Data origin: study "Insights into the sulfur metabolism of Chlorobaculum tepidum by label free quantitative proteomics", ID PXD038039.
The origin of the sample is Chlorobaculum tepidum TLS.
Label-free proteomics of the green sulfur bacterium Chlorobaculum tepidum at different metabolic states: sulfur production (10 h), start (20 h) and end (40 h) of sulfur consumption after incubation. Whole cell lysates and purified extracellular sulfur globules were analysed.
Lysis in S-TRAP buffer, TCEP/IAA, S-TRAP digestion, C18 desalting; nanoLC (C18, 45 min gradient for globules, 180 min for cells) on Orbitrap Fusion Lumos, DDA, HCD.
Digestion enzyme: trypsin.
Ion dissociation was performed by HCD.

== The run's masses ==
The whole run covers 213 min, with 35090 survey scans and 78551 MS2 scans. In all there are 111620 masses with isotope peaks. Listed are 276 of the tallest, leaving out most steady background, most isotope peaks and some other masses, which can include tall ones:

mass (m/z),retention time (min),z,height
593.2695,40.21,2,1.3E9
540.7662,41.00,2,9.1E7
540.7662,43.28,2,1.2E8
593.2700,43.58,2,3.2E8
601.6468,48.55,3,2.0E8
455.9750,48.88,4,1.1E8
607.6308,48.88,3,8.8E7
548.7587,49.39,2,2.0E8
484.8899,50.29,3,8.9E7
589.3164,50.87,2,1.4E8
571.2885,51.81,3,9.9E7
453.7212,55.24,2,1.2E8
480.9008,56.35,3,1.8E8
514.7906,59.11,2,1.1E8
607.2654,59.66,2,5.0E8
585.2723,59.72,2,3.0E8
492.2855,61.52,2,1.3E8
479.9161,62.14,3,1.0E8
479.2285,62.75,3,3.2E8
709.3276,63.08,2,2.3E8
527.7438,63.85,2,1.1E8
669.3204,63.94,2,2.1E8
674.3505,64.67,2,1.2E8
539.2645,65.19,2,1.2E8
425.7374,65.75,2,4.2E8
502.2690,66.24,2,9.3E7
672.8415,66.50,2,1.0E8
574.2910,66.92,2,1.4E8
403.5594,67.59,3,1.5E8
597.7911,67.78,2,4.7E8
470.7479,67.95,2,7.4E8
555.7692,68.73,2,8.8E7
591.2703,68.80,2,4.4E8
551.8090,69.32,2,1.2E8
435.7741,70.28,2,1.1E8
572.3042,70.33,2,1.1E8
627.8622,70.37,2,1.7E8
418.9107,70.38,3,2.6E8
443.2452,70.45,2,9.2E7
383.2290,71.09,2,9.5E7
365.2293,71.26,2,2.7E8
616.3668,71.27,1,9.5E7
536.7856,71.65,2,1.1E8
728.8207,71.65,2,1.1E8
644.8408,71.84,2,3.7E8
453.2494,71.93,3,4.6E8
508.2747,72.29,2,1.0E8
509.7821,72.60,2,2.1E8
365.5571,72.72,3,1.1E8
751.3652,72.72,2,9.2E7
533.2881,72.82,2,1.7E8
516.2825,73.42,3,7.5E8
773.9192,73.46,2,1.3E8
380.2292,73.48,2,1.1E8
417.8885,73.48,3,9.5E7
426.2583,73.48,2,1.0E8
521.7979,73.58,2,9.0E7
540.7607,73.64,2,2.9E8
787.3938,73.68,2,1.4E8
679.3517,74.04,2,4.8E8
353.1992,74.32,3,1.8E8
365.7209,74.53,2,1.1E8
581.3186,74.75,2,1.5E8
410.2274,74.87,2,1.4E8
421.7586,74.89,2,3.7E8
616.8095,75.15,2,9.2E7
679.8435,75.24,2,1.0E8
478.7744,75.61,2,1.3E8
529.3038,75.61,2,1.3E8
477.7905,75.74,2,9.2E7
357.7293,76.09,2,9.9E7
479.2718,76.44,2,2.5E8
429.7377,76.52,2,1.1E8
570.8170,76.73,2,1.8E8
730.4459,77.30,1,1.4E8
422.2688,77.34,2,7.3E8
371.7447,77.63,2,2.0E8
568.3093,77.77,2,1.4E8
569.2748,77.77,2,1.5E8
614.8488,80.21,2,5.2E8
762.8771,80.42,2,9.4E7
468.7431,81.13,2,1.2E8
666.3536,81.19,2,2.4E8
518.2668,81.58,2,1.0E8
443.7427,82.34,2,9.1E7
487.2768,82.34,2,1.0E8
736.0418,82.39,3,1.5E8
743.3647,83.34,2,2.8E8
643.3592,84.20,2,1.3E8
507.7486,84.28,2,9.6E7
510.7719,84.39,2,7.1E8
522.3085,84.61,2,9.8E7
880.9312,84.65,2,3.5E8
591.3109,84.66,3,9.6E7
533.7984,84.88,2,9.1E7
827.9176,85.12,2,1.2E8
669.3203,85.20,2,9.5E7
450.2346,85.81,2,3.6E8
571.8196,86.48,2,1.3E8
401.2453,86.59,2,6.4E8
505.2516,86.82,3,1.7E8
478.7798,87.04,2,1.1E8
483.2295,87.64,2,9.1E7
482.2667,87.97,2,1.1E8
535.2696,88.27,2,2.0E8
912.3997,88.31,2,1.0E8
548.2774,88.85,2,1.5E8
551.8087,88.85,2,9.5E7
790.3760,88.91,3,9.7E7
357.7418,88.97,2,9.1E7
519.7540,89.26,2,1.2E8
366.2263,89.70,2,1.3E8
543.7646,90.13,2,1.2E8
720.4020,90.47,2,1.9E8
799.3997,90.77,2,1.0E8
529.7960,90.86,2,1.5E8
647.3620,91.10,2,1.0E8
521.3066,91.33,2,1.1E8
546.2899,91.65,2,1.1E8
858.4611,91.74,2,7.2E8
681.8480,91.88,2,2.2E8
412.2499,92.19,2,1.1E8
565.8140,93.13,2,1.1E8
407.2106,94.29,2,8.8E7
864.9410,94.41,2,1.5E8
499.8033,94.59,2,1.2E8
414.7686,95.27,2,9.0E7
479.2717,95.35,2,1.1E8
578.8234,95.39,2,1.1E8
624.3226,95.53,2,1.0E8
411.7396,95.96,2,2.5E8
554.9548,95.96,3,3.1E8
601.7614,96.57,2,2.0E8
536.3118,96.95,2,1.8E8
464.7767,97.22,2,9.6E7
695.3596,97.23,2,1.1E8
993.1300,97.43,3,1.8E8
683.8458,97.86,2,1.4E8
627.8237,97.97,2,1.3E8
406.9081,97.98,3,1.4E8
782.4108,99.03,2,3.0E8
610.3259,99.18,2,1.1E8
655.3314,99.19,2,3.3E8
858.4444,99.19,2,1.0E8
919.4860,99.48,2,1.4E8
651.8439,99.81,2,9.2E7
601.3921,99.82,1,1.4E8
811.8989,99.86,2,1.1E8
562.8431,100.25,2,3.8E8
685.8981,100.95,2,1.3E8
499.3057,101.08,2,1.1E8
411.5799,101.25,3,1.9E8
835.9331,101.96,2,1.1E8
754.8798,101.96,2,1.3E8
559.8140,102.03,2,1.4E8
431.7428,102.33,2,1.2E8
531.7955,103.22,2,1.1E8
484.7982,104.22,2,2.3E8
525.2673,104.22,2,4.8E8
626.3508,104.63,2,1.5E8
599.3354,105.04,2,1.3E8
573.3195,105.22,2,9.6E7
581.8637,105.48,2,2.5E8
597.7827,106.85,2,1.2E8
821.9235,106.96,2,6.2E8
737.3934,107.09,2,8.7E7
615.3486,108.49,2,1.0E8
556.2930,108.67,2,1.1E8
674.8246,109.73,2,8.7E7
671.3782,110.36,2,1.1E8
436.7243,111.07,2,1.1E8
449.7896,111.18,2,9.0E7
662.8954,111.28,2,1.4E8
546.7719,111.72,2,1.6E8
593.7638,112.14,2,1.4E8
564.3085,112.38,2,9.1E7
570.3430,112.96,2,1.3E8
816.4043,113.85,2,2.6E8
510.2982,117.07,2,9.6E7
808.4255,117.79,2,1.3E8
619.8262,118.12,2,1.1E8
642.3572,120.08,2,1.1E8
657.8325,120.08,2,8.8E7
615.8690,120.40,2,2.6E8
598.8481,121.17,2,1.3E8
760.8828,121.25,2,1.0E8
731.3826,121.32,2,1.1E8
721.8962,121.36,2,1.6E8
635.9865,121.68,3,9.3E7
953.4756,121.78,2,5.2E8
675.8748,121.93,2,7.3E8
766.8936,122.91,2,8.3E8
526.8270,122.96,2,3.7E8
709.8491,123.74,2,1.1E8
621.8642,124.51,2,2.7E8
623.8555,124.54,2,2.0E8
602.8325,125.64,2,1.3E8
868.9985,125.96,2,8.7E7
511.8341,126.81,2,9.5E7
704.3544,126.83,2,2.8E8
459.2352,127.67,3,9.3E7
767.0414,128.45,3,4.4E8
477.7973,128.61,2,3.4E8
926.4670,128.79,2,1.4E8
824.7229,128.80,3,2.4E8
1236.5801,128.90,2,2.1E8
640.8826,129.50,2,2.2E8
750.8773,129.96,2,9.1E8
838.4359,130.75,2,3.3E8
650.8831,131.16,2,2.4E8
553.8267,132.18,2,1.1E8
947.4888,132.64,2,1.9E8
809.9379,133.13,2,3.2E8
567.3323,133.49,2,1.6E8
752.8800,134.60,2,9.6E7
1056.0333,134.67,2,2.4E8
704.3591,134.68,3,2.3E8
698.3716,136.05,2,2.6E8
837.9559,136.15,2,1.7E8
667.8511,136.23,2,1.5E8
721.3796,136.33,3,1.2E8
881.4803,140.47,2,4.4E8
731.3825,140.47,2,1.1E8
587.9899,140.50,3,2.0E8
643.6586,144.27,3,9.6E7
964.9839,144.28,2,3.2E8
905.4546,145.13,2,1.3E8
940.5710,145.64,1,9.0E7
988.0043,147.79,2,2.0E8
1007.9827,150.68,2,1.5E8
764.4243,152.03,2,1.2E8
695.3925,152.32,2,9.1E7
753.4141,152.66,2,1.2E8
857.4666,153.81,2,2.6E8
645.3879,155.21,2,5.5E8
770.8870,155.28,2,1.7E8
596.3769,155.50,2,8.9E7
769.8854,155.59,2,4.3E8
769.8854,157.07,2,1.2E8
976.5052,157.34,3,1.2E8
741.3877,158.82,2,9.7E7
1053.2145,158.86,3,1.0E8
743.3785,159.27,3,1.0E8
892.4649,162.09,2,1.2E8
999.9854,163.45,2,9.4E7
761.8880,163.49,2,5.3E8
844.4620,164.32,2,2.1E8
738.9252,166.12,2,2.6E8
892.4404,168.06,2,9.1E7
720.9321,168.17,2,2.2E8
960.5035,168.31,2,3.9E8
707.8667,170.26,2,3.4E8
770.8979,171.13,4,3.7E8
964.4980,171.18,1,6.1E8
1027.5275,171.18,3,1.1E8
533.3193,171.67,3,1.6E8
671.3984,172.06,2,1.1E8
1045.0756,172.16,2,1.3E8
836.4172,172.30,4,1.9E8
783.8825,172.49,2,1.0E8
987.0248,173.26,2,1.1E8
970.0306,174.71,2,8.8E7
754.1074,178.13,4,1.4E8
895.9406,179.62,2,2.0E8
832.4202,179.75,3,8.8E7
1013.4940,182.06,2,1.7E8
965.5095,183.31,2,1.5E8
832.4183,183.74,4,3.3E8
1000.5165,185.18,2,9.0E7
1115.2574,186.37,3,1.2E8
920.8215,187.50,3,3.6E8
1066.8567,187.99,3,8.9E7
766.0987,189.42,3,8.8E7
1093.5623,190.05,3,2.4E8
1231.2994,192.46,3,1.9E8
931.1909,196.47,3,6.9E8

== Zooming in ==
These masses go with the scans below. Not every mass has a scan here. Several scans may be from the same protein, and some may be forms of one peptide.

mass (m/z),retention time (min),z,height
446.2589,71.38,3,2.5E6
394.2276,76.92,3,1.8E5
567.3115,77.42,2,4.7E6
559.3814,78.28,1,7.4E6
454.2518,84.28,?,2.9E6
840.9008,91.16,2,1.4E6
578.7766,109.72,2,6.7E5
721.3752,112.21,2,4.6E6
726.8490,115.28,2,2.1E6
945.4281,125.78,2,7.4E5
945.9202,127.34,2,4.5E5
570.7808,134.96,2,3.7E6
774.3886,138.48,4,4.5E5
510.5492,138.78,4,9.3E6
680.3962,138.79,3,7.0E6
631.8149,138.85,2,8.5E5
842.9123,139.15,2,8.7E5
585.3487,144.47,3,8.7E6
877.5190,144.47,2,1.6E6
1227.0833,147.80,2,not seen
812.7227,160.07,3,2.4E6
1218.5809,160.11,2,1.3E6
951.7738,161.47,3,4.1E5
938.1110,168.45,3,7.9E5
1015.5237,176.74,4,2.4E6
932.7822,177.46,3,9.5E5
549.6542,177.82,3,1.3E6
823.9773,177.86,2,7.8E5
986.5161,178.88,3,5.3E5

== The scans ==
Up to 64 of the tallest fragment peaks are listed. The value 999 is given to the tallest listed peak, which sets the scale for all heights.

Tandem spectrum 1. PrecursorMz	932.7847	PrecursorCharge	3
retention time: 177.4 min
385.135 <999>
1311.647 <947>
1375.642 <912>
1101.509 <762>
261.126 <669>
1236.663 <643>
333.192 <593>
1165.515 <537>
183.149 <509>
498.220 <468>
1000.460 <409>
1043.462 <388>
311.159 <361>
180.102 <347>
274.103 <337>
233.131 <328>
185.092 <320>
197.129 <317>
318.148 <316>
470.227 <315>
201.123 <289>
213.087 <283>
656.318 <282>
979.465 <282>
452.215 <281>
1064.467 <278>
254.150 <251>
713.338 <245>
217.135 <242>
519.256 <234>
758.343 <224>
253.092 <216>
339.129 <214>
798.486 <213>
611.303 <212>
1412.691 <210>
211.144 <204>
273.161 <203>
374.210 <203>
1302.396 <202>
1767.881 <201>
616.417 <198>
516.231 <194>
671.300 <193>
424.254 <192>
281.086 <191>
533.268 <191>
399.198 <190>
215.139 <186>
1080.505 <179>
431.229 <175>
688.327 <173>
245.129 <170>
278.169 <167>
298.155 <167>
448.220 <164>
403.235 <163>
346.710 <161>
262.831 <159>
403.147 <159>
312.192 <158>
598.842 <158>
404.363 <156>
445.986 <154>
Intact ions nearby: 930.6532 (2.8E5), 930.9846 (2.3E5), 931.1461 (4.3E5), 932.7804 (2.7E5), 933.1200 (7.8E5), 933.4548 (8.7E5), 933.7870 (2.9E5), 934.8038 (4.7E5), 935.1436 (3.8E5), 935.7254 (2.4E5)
Marked peaks: 213.087 b(2)-H2O, 274.103 int. TGD, 312.192 int. TPL, 318.148 int. M[Oxidation]LG, 333.192 y(2), 374.210 int. LIM[Oxidation], 385.135 b(4)-H2O, 403.147 b(4), 448.220 y(3), 498.220 b(5)-H2O, 516.231 b(5), 519.256 y(4), 611.303 b(6)-H2O, 656.318 y(5), 688.327 y(12)++, 713.338 y(6), 758.343 b(7)-H2O, 1000.460 y(9)-CH4SO, 1064.467 y(9), 1101.509 y(10)-CH4SO, 1165.515 y(10), 1311.647 y(12)-CH4SO, 1375.642 y(12), 1412.691 y(13)-CH4SO
Candidate peptides:
- ETGDLIM[Oxidation]LGIGGFTPLTGFM[Oxidation]GHADWK | 90%
From: Sulfate adenylyltransferase (sat, Q8KE30)

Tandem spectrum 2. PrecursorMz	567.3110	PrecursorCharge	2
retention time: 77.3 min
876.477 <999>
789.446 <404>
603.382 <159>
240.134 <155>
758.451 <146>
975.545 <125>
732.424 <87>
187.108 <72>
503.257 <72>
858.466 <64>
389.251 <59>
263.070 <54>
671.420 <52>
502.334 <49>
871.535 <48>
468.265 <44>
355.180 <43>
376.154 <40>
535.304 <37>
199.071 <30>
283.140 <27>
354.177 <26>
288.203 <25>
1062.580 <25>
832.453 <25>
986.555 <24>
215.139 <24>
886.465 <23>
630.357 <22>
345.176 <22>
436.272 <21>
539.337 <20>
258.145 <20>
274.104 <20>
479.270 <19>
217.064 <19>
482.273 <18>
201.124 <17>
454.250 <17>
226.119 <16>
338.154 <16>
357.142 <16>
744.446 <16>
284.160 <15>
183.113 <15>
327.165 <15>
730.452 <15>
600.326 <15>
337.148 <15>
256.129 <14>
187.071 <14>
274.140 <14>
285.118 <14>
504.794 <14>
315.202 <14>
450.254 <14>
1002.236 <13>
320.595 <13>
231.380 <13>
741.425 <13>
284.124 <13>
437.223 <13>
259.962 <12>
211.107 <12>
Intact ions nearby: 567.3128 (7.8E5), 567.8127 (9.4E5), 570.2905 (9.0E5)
Marked peaks: 187.071 int. GE, 187.108 int. SV, 215.139 int. TL, 240.134 b(3)-H2O, 256.129 int. SVS-H2O, 258.145 b(3), 274.104 int. SGE, 274.140 int. SVS, 288.203 y(2), 327.165 b(4)-H2O, 345.176 b(4), 389.251 y(3), 479.270 y(9)-H2O++, 502.334 y(4), 603.382 y(5), 732.424 y(6), 789.446 y(7), 858.466 y(8)-H2O, 876.477 y(8), 975.545 y(9), 1062.580 y(10)
Candidate peptides:
- ASVSGETLTIR | 99%
From: PNPLA domain-containing protein (CT1556, Q8KC70)
Likely interfering peptide: M[Oxidation]DLSSLRPAK, charge 2, m/z 567.30; its peaks: 263.070 b(2), 315.202 y(3), 376.154 b(3), 671.420 y(6), 758.451 y(7), 871.535 y(8)

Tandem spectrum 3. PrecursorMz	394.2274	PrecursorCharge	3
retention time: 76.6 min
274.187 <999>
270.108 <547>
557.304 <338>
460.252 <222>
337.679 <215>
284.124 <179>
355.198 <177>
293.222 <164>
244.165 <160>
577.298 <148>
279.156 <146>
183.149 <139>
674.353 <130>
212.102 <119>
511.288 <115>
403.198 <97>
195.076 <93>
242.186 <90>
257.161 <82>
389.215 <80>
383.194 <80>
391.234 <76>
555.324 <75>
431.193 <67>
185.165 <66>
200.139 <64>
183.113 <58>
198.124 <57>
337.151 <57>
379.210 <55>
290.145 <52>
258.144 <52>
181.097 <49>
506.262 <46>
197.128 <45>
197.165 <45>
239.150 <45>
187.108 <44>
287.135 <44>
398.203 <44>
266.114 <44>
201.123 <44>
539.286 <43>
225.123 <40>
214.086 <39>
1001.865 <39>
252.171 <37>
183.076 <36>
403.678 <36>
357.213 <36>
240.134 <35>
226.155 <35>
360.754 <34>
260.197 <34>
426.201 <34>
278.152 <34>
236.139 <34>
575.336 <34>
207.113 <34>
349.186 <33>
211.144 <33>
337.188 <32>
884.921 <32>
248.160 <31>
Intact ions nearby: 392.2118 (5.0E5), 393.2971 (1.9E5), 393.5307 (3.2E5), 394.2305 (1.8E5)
Marked peaks: 242.186 b(2), 257.161 y(2)-NH3, 270.108 int. PGD, 274.187 y(2), 279.156 y(5)++, 284.124 int. PAD, 383.194 int. PGDI, 389.215 y(3), 398.203 int. KPGD, 460.252 y(4), 511.288 b(5), 557.304 y(5)
Candidate peptides:
- LKPGDIPADVR | 99%
From: Sulfate adenylyltransferase (sat, Q8KE30)

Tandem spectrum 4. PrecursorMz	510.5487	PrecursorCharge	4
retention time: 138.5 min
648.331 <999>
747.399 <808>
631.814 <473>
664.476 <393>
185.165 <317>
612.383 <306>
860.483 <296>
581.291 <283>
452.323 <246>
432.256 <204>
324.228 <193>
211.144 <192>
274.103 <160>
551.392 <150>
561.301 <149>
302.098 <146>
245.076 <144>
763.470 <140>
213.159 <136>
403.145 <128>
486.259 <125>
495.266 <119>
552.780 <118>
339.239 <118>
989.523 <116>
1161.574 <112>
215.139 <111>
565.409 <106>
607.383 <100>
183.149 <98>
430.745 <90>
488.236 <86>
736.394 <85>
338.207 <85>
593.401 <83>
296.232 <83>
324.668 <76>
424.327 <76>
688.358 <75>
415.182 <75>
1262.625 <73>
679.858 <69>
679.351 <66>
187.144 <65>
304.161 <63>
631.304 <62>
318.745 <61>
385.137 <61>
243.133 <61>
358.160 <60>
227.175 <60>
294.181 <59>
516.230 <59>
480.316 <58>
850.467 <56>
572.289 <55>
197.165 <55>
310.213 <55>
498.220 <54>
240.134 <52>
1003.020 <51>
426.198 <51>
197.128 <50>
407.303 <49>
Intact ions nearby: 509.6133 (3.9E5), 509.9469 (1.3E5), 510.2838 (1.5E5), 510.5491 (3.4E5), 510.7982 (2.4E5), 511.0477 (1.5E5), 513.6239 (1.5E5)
Marked peaks: 185.165 a(2), 187.144 int. LT-CO, 197.128 int. LT-H2O, 211.144 b(4)-NH3++, 213.159 b(2), 215.139 int. LT, 227.175 int. LL, 243.133 int. EL, 245.076 int. DE, 274.103 int. TGD, 302.098 int. GDE, 304.161 y(2), 324.228 b(3)-NH3, 324.668 y(5)++, 339.239 int. LKP, 358.160 int. DEL, 403.145 int. TGDE, 415.182 int. GDEL, 430.745 y(7)++, 432.256 y(3), 452.323 int. LKPL, 486.259 y(8)-H2O++, 495.266 y(8)++, 551.392 b(5), 552.780 y(9)++, 561.301 y(4), 572.289 y(10)-H2O++, 581.291 y(10)++, 631.304 y(5)-NH3, 631.814 y(11)++, 648.331 y(5), 664.476 b(6), 679.351 y(12)-H2O++, 679.858 y(12)-H2O++ isotope, 688.358 y(12)++, 747.399 y(6), 860.483 y(7), 989.523 y(8), 1161.574 y(10), 1262.625 y(11)
Candidate peptides:
- VLKPLLLTGDELVSEKER | 99%
From: Sulfate adenylyltransferase (sat, Q8KE30)

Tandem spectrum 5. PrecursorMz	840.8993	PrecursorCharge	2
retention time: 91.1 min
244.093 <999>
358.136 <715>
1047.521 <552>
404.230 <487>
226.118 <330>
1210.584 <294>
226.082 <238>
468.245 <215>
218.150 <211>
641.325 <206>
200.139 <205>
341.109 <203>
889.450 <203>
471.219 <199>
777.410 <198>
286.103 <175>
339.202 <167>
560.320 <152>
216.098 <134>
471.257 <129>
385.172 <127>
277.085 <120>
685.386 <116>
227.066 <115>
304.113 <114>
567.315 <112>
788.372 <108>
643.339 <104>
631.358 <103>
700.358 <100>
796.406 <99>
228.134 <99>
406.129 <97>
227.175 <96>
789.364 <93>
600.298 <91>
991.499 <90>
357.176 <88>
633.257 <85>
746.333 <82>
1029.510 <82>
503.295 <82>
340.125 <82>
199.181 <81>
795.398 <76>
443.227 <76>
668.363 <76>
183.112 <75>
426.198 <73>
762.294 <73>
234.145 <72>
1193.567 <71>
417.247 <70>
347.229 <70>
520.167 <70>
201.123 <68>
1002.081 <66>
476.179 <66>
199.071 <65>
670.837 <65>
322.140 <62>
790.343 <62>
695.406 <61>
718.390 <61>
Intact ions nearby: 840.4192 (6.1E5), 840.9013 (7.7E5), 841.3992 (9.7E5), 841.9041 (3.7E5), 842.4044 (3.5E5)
Marked peaks: 200.139 y(2)-H2O, 201.123 y(2)-NH3, 216.098 a(2), 218.150 y(2), 226.082 b(2)-H2O, 227.066 b(2)-NH3, 228.134 int. NL, 244.093 b(2), 322.140 int. YGT, 340.125 b(3)-H2O, 341.109 b(3)-NH3, 357.176 int. ENL, 358.136 b(3), 404.230 y(3), 443.227 a(4), 471.219 b(4), 503.295 y(4), 560.320 y(5), 631.358 y(6), 718.390 y(7), 889.450 y(9), 1029.510 y(11)-H2O, 1047.521 y(11), 1193.567 y(12)-NH3, 1210.584 y(12)
Candidate peptides:
- NENLYGTGNSAGVWAK | 99%
From: PNPLA domain-containing protein (CT1556, Q8KC70)

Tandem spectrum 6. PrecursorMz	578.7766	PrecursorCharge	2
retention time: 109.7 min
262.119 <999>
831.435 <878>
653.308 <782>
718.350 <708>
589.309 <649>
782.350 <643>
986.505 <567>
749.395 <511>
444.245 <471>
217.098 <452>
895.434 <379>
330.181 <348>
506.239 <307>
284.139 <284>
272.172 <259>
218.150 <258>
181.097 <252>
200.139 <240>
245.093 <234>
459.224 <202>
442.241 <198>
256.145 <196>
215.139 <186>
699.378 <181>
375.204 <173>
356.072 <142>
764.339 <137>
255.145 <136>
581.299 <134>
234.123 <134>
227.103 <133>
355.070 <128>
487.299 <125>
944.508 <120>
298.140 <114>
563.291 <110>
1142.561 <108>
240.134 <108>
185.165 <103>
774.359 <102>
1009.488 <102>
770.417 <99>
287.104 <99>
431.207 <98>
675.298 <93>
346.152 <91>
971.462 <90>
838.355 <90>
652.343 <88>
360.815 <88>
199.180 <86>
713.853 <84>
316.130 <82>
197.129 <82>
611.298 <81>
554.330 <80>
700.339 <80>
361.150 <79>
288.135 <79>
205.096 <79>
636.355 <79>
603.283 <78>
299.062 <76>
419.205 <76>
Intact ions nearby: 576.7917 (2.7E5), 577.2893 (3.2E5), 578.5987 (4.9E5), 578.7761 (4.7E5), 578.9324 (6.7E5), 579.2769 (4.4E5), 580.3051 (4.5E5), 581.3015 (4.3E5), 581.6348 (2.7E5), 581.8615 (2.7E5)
Marked peaks: 234.123 a(2), 245.093 b(2)-NH3, 255.145 y(2)-NH3, 262.119 b(2), 272.172 y(2), 375.204 b(3), 419.205 y(3), 442.241 y(4)-CH4SO, 506.239 y(4), 589.309 y(5)-CH4SO, 653.308 y(5), 718.350 y(6)-CH4SO, 764.339 y(6)-H2O, 782.350 y(6), 831.435 y(7)-CH4SO, 895.434 y(7)
Candidate peptides:
- FNLEFSM[Oxidation]PR | 99%
From: PNPLA domain-containing protein (CT1556, Q8KC70)

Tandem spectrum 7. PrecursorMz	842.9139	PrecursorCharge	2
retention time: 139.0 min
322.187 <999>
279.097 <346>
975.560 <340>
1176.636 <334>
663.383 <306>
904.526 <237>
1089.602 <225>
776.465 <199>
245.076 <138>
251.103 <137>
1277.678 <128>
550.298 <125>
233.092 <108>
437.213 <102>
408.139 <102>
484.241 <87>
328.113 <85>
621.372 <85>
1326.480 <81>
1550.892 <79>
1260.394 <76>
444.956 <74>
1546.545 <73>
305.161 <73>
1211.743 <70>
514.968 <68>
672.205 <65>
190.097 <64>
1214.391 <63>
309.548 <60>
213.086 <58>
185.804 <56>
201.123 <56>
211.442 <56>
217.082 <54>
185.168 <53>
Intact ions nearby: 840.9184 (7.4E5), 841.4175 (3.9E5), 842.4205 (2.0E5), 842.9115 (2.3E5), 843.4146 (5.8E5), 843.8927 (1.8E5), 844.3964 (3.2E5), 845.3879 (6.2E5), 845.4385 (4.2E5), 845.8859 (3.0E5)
Marked peaks: 217.082 int. DE-CO, 245.076 int. DE, 251.103 a(2), 279.097 b(2), 305.161 y(2)-NH3, 322.187 y(2), 408.139 b(3), 437.213 y(3), 550.298 y(4), 663.383 y(5), 776.465 y(6), 904.526 y(7), 975.560 y(8), 1089.602 y(9), 1176.636 y(10), 1277.678 y(11)
Candidate peptides:
- YDETSNAQLLLDFR | 99%
From: PNPLA domain-containing protein (CT1556, Q8KC70)

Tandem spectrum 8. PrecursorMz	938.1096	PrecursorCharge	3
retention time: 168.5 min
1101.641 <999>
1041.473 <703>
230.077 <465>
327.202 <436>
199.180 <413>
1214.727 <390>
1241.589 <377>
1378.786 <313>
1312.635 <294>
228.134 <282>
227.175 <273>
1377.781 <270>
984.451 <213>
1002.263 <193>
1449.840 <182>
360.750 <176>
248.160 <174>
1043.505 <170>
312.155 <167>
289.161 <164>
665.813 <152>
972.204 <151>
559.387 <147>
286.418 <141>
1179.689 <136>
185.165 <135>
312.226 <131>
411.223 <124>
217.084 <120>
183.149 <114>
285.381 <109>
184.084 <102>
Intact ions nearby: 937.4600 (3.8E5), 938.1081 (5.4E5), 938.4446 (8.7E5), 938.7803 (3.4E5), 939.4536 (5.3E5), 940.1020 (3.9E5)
Marked peaks: 228.134 int. IGG, 230.077 b(2), 289.161 y(2), 984.451 y(8), 1041.473 y(9), 1241.589 y(11), 1312.635 y(12)
Candidate peptides:
- DNIDEPFATGNVNLASIGGQFTFDNR | 60%
From: PNPLA domain-containing protein (CT1556, Q8KC70), if the peptide is right
Likely interfering peptide: VVQVAYLPTFGNVVIVR, charge 2, m/z 937.55; its peaks: 327.202 b(3), 1101.641 y(10), 1214.727 y(11), 1377.781 y(12)

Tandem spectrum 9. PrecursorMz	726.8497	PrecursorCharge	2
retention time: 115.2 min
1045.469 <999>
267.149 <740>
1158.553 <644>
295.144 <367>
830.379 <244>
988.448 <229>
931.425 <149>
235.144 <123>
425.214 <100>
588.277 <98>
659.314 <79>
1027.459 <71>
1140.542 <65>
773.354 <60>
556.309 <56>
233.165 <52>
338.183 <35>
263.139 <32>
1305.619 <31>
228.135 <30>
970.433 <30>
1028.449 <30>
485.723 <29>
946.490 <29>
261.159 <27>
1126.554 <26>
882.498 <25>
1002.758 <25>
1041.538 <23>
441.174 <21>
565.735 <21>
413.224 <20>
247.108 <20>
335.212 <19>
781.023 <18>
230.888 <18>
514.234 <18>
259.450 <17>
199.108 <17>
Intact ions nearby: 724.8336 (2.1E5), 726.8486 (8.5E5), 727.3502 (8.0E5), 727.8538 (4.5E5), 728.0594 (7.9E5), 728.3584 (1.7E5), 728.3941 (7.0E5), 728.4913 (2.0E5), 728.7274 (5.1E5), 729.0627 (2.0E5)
Marked peaks: 228.135 int. LGG, 233.165 int. FL-CO, 261.159 int. FL, 267.149 a(2), 295.144 b(2), 338.183 y(2), 425.214 y(3), 485.723 y(9)-H2O++, 514.234 y(10)-H2O++, 588.277 y(4), 659.314 y(5), 773.354 y(6), 830.379 y(7), 931.425 y(8), 970.433 y(9)-H2O, 988.448 y(9), 1027.459 y(10)-H2O, 1028.449 y(10)-NH3, 1045.469 y(10), 1140.542 y(11)-H2O, 1158.553 y(11), 1305.619 y(12)
Candidate peptides:
- FFLGGTGNAYSYR | 99%
From: PNPLA domain-containing protein (CT1556, Q8KC70)

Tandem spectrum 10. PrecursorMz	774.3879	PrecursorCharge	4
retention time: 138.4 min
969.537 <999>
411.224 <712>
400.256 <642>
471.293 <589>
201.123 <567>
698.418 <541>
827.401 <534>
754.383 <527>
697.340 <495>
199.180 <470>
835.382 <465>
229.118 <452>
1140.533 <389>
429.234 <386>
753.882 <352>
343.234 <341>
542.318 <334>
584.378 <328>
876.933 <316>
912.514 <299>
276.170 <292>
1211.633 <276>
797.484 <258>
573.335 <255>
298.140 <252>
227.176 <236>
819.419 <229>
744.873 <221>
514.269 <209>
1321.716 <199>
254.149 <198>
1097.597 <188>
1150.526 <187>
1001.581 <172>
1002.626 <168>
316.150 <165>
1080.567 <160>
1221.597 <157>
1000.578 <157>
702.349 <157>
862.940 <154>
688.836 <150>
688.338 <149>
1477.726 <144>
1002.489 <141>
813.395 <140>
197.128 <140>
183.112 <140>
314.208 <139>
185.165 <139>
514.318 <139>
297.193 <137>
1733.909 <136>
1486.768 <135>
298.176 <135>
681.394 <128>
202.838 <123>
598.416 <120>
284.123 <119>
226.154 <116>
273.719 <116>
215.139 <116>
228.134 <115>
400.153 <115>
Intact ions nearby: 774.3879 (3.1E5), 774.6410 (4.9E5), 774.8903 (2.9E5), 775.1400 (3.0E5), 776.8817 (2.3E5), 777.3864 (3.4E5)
Marked peaks: 197.128 int. PV, 201.123 a(2), 228.134 int. NL, 229.118 b(2), 254.149 int. PGV, 276.170 int. FK, 284.123 int. DPA, 343.234 y(3), 400.256 y(4), 471.293 y(5), 514.269 int. PGVLM[Oxidation], 584.378 y(6), 681.394 y(7)-NH3, 688.338 b(13)-H2O++, 688.836 b(13)-H2O++ isotope, 697.340 b(13)++, 698.418 y(7), 702.349 b(6)-H2O, 744.873 b(14)-H2O++, 753.882 b(14)++, 754.383 b(14)++ isotope, 797.484 y(8), 827.401 b(15)++, 835.382 b(7), 876.933 b(16)++, 912.514 y(9), 969.537 y(10), 1080.567 y(11)-NH3, 1097.597 y(11), 1140.533 b(10), 1211.633 y(12)
Candidate peptides:
- EVFKTDDPAHPGVLM[Oxidation]VMNQGDVNLAGPVK | 98%
From: Sulfate adenylyltransferase (sat, Q8KE30)

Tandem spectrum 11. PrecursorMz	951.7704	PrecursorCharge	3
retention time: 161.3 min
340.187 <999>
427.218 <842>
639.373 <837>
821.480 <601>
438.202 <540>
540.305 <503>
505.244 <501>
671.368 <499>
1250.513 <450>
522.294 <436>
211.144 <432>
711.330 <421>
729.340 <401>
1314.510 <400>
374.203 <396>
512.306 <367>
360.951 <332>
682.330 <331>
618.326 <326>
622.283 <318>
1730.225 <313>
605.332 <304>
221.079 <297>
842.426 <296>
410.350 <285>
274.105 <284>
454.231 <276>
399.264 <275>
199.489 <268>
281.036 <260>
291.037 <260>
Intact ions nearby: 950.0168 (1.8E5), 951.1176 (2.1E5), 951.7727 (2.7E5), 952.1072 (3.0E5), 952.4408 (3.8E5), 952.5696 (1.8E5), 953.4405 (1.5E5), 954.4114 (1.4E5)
Marked peaks: 374.203 y(4)-CH4SO, 438.202 y(4), 505.244 y(5)-CH4SO, 618.326 y(6)-CH4SO, 682.330 y(6), 711.330 b(7)-H2O, 729.340 b(7), 842.426 b(8), 1250.513 y(12)-CH4SO, 1314.510 y(12)
Candidate peptides:
- EQADTIAIGEEVALVDDESGELMGSM[Oxidation]K | 60%
From: Sulfate adenylyltransferase (sat, Q8KE30), if the peptide is right

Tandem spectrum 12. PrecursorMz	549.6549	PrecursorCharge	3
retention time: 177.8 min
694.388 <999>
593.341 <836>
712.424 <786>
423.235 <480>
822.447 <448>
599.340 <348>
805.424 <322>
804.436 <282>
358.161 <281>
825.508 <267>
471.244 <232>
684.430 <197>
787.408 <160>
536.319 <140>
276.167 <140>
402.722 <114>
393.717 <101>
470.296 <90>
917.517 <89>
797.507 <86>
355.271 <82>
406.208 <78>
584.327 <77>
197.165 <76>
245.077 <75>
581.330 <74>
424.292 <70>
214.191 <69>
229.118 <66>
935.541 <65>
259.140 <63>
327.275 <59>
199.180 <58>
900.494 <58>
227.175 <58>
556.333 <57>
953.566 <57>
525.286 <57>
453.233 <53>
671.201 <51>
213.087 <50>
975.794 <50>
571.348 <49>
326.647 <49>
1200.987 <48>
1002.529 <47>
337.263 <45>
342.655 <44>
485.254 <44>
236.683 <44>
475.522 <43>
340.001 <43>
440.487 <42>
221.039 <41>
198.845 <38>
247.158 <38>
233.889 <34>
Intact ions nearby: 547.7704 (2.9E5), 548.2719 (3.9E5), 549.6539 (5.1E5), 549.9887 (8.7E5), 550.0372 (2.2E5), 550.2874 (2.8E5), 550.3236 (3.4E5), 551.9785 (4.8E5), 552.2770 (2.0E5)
Marked peaks: 199.180 int. IL-CO, 214.191 a(2), 227.175 int. IL, 229.118 int. LD, 245.077 int. DE, 259.140 y(2)-NH3, 276.167 y(2), 327.275 a(3), 337.263 b(3)-H2O, 355.271 b(3), 358.161 int. LDE, 402.722 y(7)-H2O++, 406.208 y(3)-NH3, 423.235 y(3), 470.296 b(4), 471.244 int. ILDE, 536.319 y(4), 571.348 a(5), 581.330 b(5)-H2O, 593.341 y(5), 599.340 b(5), 684.430 a(6), 694.388 y(6), 712.424 b(6), 804.436 y(7)-H2O, 805.424 y(7)-NH3, 822.447 y(7), 825.508 b(7), 917.517 y(8)-H2O, 953.566 b(8)
Candidate peptides:
- KILDELLQTGLFTR | 99%
From: PNPLA domain-containing protein (CT1556, Q8KC70)

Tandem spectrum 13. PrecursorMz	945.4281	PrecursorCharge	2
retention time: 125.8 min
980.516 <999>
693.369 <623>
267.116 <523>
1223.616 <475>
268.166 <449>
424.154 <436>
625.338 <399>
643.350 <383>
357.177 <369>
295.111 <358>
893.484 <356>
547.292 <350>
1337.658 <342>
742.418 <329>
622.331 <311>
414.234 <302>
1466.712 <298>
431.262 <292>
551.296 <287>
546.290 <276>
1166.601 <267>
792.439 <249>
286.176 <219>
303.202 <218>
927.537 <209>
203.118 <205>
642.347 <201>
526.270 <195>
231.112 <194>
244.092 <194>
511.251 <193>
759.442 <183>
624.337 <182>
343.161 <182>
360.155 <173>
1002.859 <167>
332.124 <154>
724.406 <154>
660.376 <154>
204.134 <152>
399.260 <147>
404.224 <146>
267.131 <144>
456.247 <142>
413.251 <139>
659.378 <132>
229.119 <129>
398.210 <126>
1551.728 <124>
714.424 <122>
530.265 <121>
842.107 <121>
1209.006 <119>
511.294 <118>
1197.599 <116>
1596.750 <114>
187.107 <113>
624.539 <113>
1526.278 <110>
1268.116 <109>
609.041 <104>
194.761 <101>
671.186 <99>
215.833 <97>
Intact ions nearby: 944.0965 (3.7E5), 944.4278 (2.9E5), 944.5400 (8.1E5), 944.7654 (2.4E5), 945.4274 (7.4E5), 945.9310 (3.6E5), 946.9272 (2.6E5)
Marked peaks: 231.112 b(2)-CH4SO, 267.116 a(2), 295.111 b(2), 360.155 b(3)-CH4SO, 404.224 y(3), 424.154 b(3), 551.296 y(4), 622.331 y(5), 693.369 y(6), 792.439 y(7), 893.484 y(8), 980.516 y(9), 1166.601 y(10), 1223.616 y(11), 1337.658 y(12), 1466.712 y(13)
Candidate peptides:
- M[Oxidation]FEENGWSTVAAFQTR | 99%
From: Sulfate adenylyltransferase (sat, Q8KE30)

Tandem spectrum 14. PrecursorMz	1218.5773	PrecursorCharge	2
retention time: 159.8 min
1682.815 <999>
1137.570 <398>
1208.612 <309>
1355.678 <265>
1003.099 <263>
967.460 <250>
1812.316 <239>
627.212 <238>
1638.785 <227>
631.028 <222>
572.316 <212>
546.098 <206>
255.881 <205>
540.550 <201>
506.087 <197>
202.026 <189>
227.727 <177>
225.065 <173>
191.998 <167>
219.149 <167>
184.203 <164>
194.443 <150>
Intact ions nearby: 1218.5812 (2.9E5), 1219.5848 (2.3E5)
Marked peaks: 219.149 a(2), 572.316 y(5), 967.460 y(8), 1137.570 y(10), 1208.612 y(11), 1355.678 y(12), 1682.815 y(15)
Candidate peptides:
- VFSEGSFPTEFAGIYMTPAQTR | 90%
From: Sulfate adenylyltransferase (sat, Q8KE30)

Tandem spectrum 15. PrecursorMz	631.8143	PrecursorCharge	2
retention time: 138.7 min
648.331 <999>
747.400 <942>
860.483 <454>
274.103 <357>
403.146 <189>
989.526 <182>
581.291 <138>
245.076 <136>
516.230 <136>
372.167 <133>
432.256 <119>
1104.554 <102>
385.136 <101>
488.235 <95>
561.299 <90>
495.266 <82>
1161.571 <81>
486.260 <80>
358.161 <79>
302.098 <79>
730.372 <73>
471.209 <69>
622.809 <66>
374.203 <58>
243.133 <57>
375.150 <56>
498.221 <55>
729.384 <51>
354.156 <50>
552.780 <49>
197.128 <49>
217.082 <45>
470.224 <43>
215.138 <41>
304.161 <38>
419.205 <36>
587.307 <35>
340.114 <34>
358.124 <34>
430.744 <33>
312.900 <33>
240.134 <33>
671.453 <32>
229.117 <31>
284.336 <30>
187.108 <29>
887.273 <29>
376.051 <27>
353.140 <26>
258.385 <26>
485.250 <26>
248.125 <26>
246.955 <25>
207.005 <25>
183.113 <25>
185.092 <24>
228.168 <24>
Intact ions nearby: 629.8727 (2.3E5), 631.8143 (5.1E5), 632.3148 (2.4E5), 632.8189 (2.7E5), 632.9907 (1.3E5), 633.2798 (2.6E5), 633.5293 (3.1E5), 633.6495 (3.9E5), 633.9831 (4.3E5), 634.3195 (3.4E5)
Relative to scan 4, the neutral mass is about 776.55 Da lighter. Shared peaks include scan 4's y(6), y(7), y(7)++, y(8), y(8)++, y(9)++, y(10) and y(10)++.
Marked peaks: 187.108 int. VS, 215.138 int. EL-CO, 217.082 int. SE, 243.133 int. EL, 245.076 int. DE, 274.103 b(3), 302.098 int. GDE, 304.161 y(2), 358.161 int. DEL, 374.203 y(6)++, 375.150 a(4), 385.136 b(4)-H2O, 403.146 b(4), 430.744 y(7)++, 432.256 y(3), 486.260 y(8)-H2O++, 488.235 a(5), 495.266 y(8)++, 498.221 b(5)-H2O, 516.230 b(5), 552.780 y(9)++, 561.299 y(4), 581.291 y(10)++, 622.809 precursor-H2O++, 648.331 y(5), 729.384 y(6)-H2O, 730.372 y(6)-NH3, 747.400 y(6), 860.483 y(7), 989.526 y(8), 1104.554 y(9), 1161.571 y(10)
Candidate peptides:
- TGDELVSEKER | 99%
From: Sulfate adenylyltransferase (sat, Q8KE30)

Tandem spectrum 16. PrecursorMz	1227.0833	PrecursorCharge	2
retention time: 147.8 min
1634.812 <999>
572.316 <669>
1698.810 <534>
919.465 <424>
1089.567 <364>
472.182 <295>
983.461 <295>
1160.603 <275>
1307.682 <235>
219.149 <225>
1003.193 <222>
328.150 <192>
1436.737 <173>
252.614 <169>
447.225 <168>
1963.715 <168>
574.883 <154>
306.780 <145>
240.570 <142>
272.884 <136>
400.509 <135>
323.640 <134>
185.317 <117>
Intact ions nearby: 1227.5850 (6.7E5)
Marked peaks: 219.149 a(2), 328.150 int. PTE, 572.316 y(5), 919.465 y(8)-CH4SO, 983.461 y(8), 1089.567 y(10)-CH4SO, 1160.603 y(11)-CH4SO, 1307.682 y(12)-CH4SO, 1634.812 y(15)-CH4SO, 1698.810 y(15)
Candidate peptides:
- VFSEGSFPTEFAGIYM[Oxidation]TPAQTR at M+1 | 60%
From: Sulfate adenylyltransferase (sat, Q8KE30), if the peptide is right

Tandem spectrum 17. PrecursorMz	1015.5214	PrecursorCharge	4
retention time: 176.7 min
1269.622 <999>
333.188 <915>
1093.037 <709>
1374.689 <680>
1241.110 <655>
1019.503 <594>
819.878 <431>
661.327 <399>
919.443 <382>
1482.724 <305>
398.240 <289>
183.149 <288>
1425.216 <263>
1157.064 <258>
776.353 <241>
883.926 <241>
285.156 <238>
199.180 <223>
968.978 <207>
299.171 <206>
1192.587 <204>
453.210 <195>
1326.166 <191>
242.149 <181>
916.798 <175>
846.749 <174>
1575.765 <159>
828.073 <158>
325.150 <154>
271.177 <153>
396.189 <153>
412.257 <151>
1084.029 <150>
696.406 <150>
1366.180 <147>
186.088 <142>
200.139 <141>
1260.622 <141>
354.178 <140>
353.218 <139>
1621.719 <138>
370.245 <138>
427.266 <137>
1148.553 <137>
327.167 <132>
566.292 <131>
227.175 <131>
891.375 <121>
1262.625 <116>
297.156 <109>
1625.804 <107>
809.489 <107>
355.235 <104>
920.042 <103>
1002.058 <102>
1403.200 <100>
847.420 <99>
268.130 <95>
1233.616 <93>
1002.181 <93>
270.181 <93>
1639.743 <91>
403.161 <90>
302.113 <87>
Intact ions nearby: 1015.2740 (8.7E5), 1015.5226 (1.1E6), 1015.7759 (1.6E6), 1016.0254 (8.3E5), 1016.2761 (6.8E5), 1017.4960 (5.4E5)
Marked peaks: 186.088 int. QG, 199.180 a(2), 200.139 int. AK, 227.175 b(2), 242.149 int. IQ, 270.181 int. GLV, 285.156 int. QGV, 297.156 int. PAQ, 299.171 int. IQG, 302.113 int. WD, 333.188 y(3), 354.178 int. GPAQ, 355.235 b(3), 398.240 int. IQGV, 403.161 int. WDT, 412.257 b(4), 661.327 y(6), 696.406 b(8), 776.353 y(7), 809.489 b(9), 819.878 y(14)++, 846.749 y(23)+++, 883.926 y(15)++, 891.375 y(8), 916.798 y(25)+++, 919.443 y(16)++, 968.978 y(17)++, 1019.503 y(18)++, 1084.029 y(19)-H2O++, 1093.037 y(19)++, 1148.553 y(20)-NH3++, 1157.064 y(20)++, 1192.587 y(21)++, 1241.110 y(22)++, 1260.622 y(23)-H2O++, 1269.622 y(23)++, 1326.166 y(24)++, 1366.180 y(25)-NH3++, 1374.689 y(25)++, 1425.216 y(26)++, 1482.724 y(27)++, 1575.765 y(28)++, 1621.719 y(14)-NH3
Candidate peptides:
- LIQGVGAGLVWDTPIGPAQFTVAKPFAFERDDVNDSAR at M+1 | 99%
From: PNPLA domain-containing protein (CT1556, Q8KC70)

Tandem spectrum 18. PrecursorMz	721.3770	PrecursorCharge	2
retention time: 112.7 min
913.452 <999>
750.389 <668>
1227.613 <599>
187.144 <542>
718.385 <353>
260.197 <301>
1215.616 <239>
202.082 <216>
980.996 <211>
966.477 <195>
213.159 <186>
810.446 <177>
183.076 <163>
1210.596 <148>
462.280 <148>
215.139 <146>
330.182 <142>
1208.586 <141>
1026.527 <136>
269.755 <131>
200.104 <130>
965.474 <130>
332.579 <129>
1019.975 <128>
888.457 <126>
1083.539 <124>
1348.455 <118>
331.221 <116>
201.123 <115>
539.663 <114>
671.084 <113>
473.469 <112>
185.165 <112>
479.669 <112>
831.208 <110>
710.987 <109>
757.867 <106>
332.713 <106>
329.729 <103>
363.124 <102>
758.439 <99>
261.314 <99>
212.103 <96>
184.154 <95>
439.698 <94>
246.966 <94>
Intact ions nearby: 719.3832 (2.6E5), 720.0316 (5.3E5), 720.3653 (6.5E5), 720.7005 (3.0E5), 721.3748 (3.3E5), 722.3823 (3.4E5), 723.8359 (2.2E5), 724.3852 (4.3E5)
Marked peaks: 187.144 a(2), 215.139 b(2), 750.389 y(7), 913.452 y(8), 1026.527 y(9), 1227.613 y(11)
Candidate peptides:
- TISNLYGTGVFNR | 90%
From: PNPLA domain-containing protein (CT1556, Q8KC70)

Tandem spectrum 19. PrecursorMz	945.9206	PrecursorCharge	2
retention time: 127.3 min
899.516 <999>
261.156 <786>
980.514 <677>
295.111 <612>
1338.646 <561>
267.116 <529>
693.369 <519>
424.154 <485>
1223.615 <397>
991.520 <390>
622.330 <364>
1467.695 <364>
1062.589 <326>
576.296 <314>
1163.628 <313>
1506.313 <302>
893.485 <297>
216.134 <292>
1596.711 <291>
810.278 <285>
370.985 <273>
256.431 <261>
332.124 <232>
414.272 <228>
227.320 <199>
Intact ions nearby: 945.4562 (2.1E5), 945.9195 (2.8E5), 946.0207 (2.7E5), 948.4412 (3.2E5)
Relative to scan 13, this peptide measures about 0.99 Da heavier. The peaks in common include scan 13's b(2), b(3), y(5), y(6), y(8), y(9) and y(11). Moved by the same mass: scan 13's y(12) to 1338.646, y(13) to 1467.695.
Marked peaks: 267.116 a(2), 295.111 b(2), 424.154 b(3), 622.330 y(5), 693.369 y(6), 893.485 y(8), 980.514 y(9), 1223.615 y(11), 1338.646 y(12), 1467.695 y(13)
Candidate peptides:
- M[Oxidation]FEEN[Deamidated]GWSTVAAFQTR | 99%
From: Sulfate adenylyltransferase (sat, Q8KE30)

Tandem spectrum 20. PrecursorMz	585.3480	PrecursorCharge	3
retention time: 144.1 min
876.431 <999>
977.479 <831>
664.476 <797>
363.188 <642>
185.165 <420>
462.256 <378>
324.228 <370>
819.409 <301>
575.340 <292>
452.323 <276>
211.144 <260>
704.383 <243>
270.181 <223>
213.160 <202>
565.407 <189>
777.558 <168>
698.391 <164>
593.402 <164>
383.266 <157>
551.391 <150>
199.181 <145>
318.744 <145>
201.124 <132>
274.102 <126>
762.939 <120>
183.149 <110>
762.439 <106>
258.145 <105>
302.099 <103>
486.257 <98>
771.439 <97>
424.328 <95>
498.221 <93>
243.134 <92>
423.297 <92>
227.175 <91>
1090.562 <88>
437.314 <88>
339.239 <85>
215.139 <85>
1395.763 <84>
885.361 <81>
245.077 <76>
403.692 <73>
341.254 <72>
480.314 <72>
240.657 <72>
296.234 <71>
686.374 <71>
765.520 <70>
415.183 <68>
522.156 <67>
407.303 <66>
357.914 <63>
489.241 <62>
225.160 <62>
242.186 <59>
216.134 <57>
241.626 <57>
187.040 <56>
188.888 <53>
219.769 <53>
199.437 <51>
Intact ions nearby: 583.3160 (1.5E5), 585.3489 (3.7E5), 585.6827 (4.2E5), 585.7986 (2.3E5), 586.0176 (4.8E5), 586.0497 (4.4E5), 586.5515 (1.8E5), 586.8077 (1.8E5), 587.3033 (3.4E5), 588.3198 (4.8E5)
Against scan 4, the neutral mass is about 285.14 Da lighter. Shared peaks include scan 4's b(2), b(5) and b(6). Shifted by that mass: that scan's y(5) to 363.188 (y(3) here), y(6) to 462.256 (y(4) here), y(7) to 575.340 (y(5) here), y(8) to 704.383 (y(6) here), y(10) to 876.431 (y(8) here).
Marked peaks: 185.165 a(2), 199.181 int. LL-CO, 211.144 b(4)-NH3++, 213.160 b(2), 215.139 int. LT, 227.175 int. LL, 242.186 int. LK, 243.134 int. EL, 245.077 int. DE, 258.145 y(2)-H2O, 274.102 int. TGD, 302.099 int. GDE, 324.228 b(3)-NH3, 339.239 int. LKP, 341.254 b(3), 363.188 y(3), 415.183 int. GDEL, 437.314 int. PLLL, 452.323 int. LKPL, 462.256 y(4), 489.241 y(9)++, 551.391 b(5), 575.340 y(5), 664.476 b(6), 686.374 y(6)-H2O, 698.391 y(13)-H2O++, 704.383 y(6), 762.439 y(14)-H2O++, 762.939 y(14)-H2O++ isotope, 771.439 y(14)++, 777.558 b(7), 819.409 y(7), 876.431 y(8), 977.479 y(9), 1090.562 y(10), 1395.763 y(13)-H2O
Candidate peptides:
- VLKPLLLTGDELVSEK | 99%
From: Sulfate adenylyltransferase (sat, Q8KE30)

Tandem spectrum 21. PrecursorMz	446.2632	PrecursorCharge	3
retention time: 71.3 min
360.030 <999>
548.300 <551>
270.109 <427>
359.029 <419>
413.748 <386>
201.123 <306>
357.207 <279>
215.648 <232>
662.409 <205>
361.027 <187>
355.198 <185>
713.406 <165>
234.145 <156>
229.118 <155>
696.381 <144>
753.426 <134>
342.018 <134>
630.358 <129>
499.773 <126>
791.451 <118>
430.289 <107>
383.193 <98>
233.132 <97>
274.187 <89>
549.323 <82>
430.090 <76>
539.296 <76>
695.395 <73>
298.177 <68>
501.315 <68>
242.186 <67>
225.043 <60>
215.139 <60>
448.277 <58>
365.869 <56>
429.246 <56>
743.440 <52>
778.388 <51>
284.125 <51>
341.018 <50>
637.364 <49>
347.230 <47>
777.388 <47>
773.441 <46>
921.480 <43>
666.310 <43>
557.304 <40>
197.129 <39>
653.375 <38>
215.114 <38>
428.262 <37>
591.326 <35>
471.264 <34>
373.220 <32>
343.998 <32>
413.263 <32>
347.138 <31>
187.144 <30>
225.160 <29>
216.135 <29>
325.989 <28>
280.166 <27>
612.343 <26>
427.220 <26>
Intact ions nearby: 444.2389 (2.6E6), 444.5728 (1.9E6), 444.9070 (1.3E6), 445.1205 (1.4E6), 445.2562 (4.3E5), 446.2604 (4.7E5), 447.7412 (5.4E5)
Relative to scan 3, this peptide measures about 156.11 Da heavier. Shared peaks include that scan's b(2). Moved by the same mass, divided by the ion's charge: scan 3's y(2) to 430.289 (y(3) here), y(5) to 713.406 (y(6) here), y(5)++ to 357.207 (y(6)++ here).
Marked peaks: 215.648 y(3)++, 225.160 b(2)-NH3, 242.186 b(2), 270.109 int. PGD, 284.125 int. PAD, 357.207 y(6)++, 365.869 y(10)+++, 383.193 int. PGDI, 413.263 y(3)-NH3, 413.748 y(7)++, 430.289 y(3), 471.264 y(8)++, 499.773 y(9)++, 539.296 y(10)-H2O++, 548.300 y(10)++, 612.343 y(11)++, 695.395 y(6)-H2O, 696.381 y(6)-NH3, 713.406 y(6)
Candidate peptides:
- LKPGDIPADVRR | 99%
From: Sulfate adenylyltransferase (sat, Q8KE30)

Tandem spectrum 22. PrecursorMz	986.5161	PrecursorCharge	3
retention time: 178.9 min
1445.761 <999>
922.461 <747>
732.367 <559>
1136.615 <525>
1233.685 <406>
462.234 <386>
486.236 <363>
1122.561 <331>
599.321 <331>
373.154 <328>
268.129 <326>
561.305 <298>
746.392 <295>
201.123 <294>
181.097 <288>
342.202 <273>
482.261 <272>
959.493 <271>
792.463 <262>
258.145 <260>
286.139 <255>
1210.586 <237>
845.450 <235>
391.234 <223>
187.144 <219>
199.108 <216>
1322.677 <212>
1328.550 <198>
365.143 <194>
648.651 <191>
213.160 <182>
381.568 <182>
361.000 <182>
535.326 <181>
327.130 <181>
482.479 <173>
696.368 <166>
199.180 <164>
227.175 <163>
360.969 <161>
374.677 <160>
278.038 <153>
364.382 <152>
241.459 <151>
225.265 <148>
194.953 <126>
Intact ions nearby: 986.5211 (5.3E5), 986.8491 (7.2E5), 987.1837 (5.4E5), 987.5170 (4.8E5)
Marked peaks: 258.145 y(2)-H2O, 268.129 int. PTS-H2O, 286.139 int. PTS, 365.143 int. SYN, 373.154 int. PM[Oxidation]Q, 391.234 b(3), 462.234 y(3), 486.236 int. PM[Oxidation]QL, 561.305 y(4), 599.321 int. PM[Oxidation]QLL, 732.367 y(6), 746.392 int. PM[Oxidation]QLLF, 845.450 y(7), 959.493 y(8), 1122.561 y(9), 1136.615 b(9), 1233.685 b(10), 1322.677 y(11)
Candidate peptides:
- YKVPM[Oxidation]QLLFPTSLTLSYNIGNVWEK | 90%
From: PNPLA domain-containing protein (CT1556, Q8KC70)

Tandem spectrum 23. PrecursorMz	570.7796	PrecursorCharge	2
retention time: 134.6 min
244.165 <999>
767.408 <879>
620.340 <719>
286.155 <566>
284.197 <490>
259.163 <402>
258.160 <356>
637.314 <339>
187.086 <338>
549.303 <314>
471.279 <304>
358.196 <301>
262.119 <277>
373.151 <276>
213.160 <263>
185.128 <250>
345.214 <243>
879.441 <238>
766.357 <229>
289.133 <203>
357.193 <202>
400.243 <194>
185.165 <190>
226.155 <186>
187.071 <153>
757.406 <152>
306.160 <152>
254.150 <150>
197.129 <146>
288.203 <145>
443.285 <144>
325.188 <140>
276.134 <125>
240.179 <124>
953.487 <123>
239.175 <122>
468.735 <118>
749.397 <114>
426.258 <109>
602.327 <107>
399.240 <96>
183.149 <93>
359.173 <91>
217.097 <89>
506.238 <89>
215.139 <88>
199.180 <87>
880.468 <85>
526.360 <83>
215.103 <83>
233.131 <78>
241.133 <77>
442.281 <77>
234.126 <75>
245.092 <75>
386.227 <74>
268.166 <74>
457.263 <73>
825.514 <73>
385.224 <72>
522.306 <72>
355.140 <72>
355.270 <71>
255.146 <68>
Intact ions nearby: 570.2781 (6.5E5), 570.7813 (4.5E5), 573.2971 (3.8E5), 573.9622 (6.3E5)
Marked peaks: 187.071 b(2), 226.155 y(2)-H2O, 244.165 y(2), 276.134 int. FAG, 345.214 y(3), 355.140 b(3)-H2O, 373.151 b(3), 468.735 y(8)-NH3++, 549.303 y(5), 602.327 y(6)-H2O, 620.340 y(6), 749.397 y(7)-H2O, 767.408 y(7), 953.487 y(8)
Candidate peptides:
- DAWFAGFTPK at M+1 | 90%
From: Penicillin-binding protein 1 (ponA, Q8KFZ4)

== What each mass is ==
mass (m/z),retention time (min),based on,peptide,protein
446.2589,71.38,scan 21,LKPGDIPADVRR,sat
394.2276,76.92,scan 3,LKPGDIPADVR,sat
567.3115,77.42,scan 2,ASVSGETLTIR,PNPLA domain-containing protein (Q8KC70)
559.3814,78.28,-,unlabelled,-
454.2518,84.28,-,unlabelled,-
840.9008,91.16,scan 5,NENLYGTGNSAGVWAK,PNPLA domain-containing protein (Q8KC70)
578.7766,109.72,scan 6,FNLEFSM[Oxidation]PR,PNPLA domain-containing protein (Q8KC70)
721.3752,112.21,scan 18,TISNLYGTGVFNR,PNPLA domain-containing protein (Q8KC70)
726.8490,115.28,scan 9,FFLGGTGNAYSYR,PNPLA domain-containing protein (Q8KC70)
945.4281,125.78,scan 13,M[Oxidation]FEENGWSTVAAFQTR,sat
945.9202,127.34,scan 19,M[Oxidation]FEEN[Deamidated]GWSTVAAFQTR,sat
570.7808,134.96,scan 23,DAWFAGFTPK at M+1,ponA
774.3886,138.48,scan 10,EVFKTDDPAHPGVLM[Oxidation]VMNQGDVNLAGPVK,sat
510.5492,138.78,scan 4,VLKPLLLTGDELVSEKER,sat
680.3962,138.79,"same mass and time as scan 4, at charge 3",VLKPLLLTGDELVSEKER,sat
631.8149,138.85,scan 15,TGDELVSEKER,sat
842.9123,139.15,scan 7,YDETSNAQLLLDFR,PNPLA domain-containing protein (Q8KC70)
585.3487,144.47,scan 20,VLKPLLLTGDELVSEK,sat
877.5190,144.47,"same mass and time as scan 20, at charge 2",VLKPLLLTGDELVSEK,sat
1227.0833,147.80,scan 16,VFSEGSFPTEFAGIYM[Oxidation]TPAQTR at M+1 (uncertain),"sat, if the peptide is right"
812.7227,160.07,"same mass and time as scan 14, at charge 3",VFSEGSFPTEFAGIYMTPAQTR,sat
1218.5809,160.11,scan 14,VFSEGSFPTEFAGIYMTPAQTR,sat
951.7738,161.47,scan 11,EQADTIAIGEEVALVDDESGELMGSM[Oxidation]K (uncertain),"sat, if the peptide is right"
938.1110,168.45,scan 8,DNIDEPFATGNVNLASIGGQFTFDNR (uncertain),"PNPLA domain-containing protein (Q8KC70), if the peptide is right"
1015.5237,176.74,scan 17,LIQGVGAGLVWDTPIGPAQFTVAKPFAFERDDVNDSAR at M+1,PNPLA domain-containing protein (Q8KC70)
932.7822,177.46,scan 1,ETGDLIM[Oxidation]LGIGGFTPLTGFM[Oxidation]GHADWK,sat
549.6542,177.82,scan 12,KILDELLQTGLFTR,PNPLA domain-containing protein (Q8KC70)
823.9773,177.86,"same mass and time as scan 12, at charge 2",KILDELLQTGLFTR,PNPLA domain-containing protein (Q8KC70)
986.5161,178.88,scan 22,YKVPM[Oxidation]QLLFPTSLTLSYNIGNVWEK,PNPLA domain-containing protein (Q8KC70)

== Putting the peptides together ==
- Scans 1, 3, 4, 10, 13, 14, 15, 19, 20 and 21: 9 peptides of Sulfate adenylyltransferase (sat, Q8KE30). These scans cover residues 12-29, 42-67, 133-183, 185-200 and 230-241 of its 404 residues. Scans 11 and 16 may belong here too.
- Scans 2, 5, 6, 7, 9, 12, 17, 18 and 22: 9 peptides of PNPLA domain-containing protein (CT1556, Q8KC70). These scans cover residues 339-352, 433-443, 486-498, 535-564, 572-580, 749-761, 784-808 and 817-854 of its 870 residues. Scan 8 may belong here too.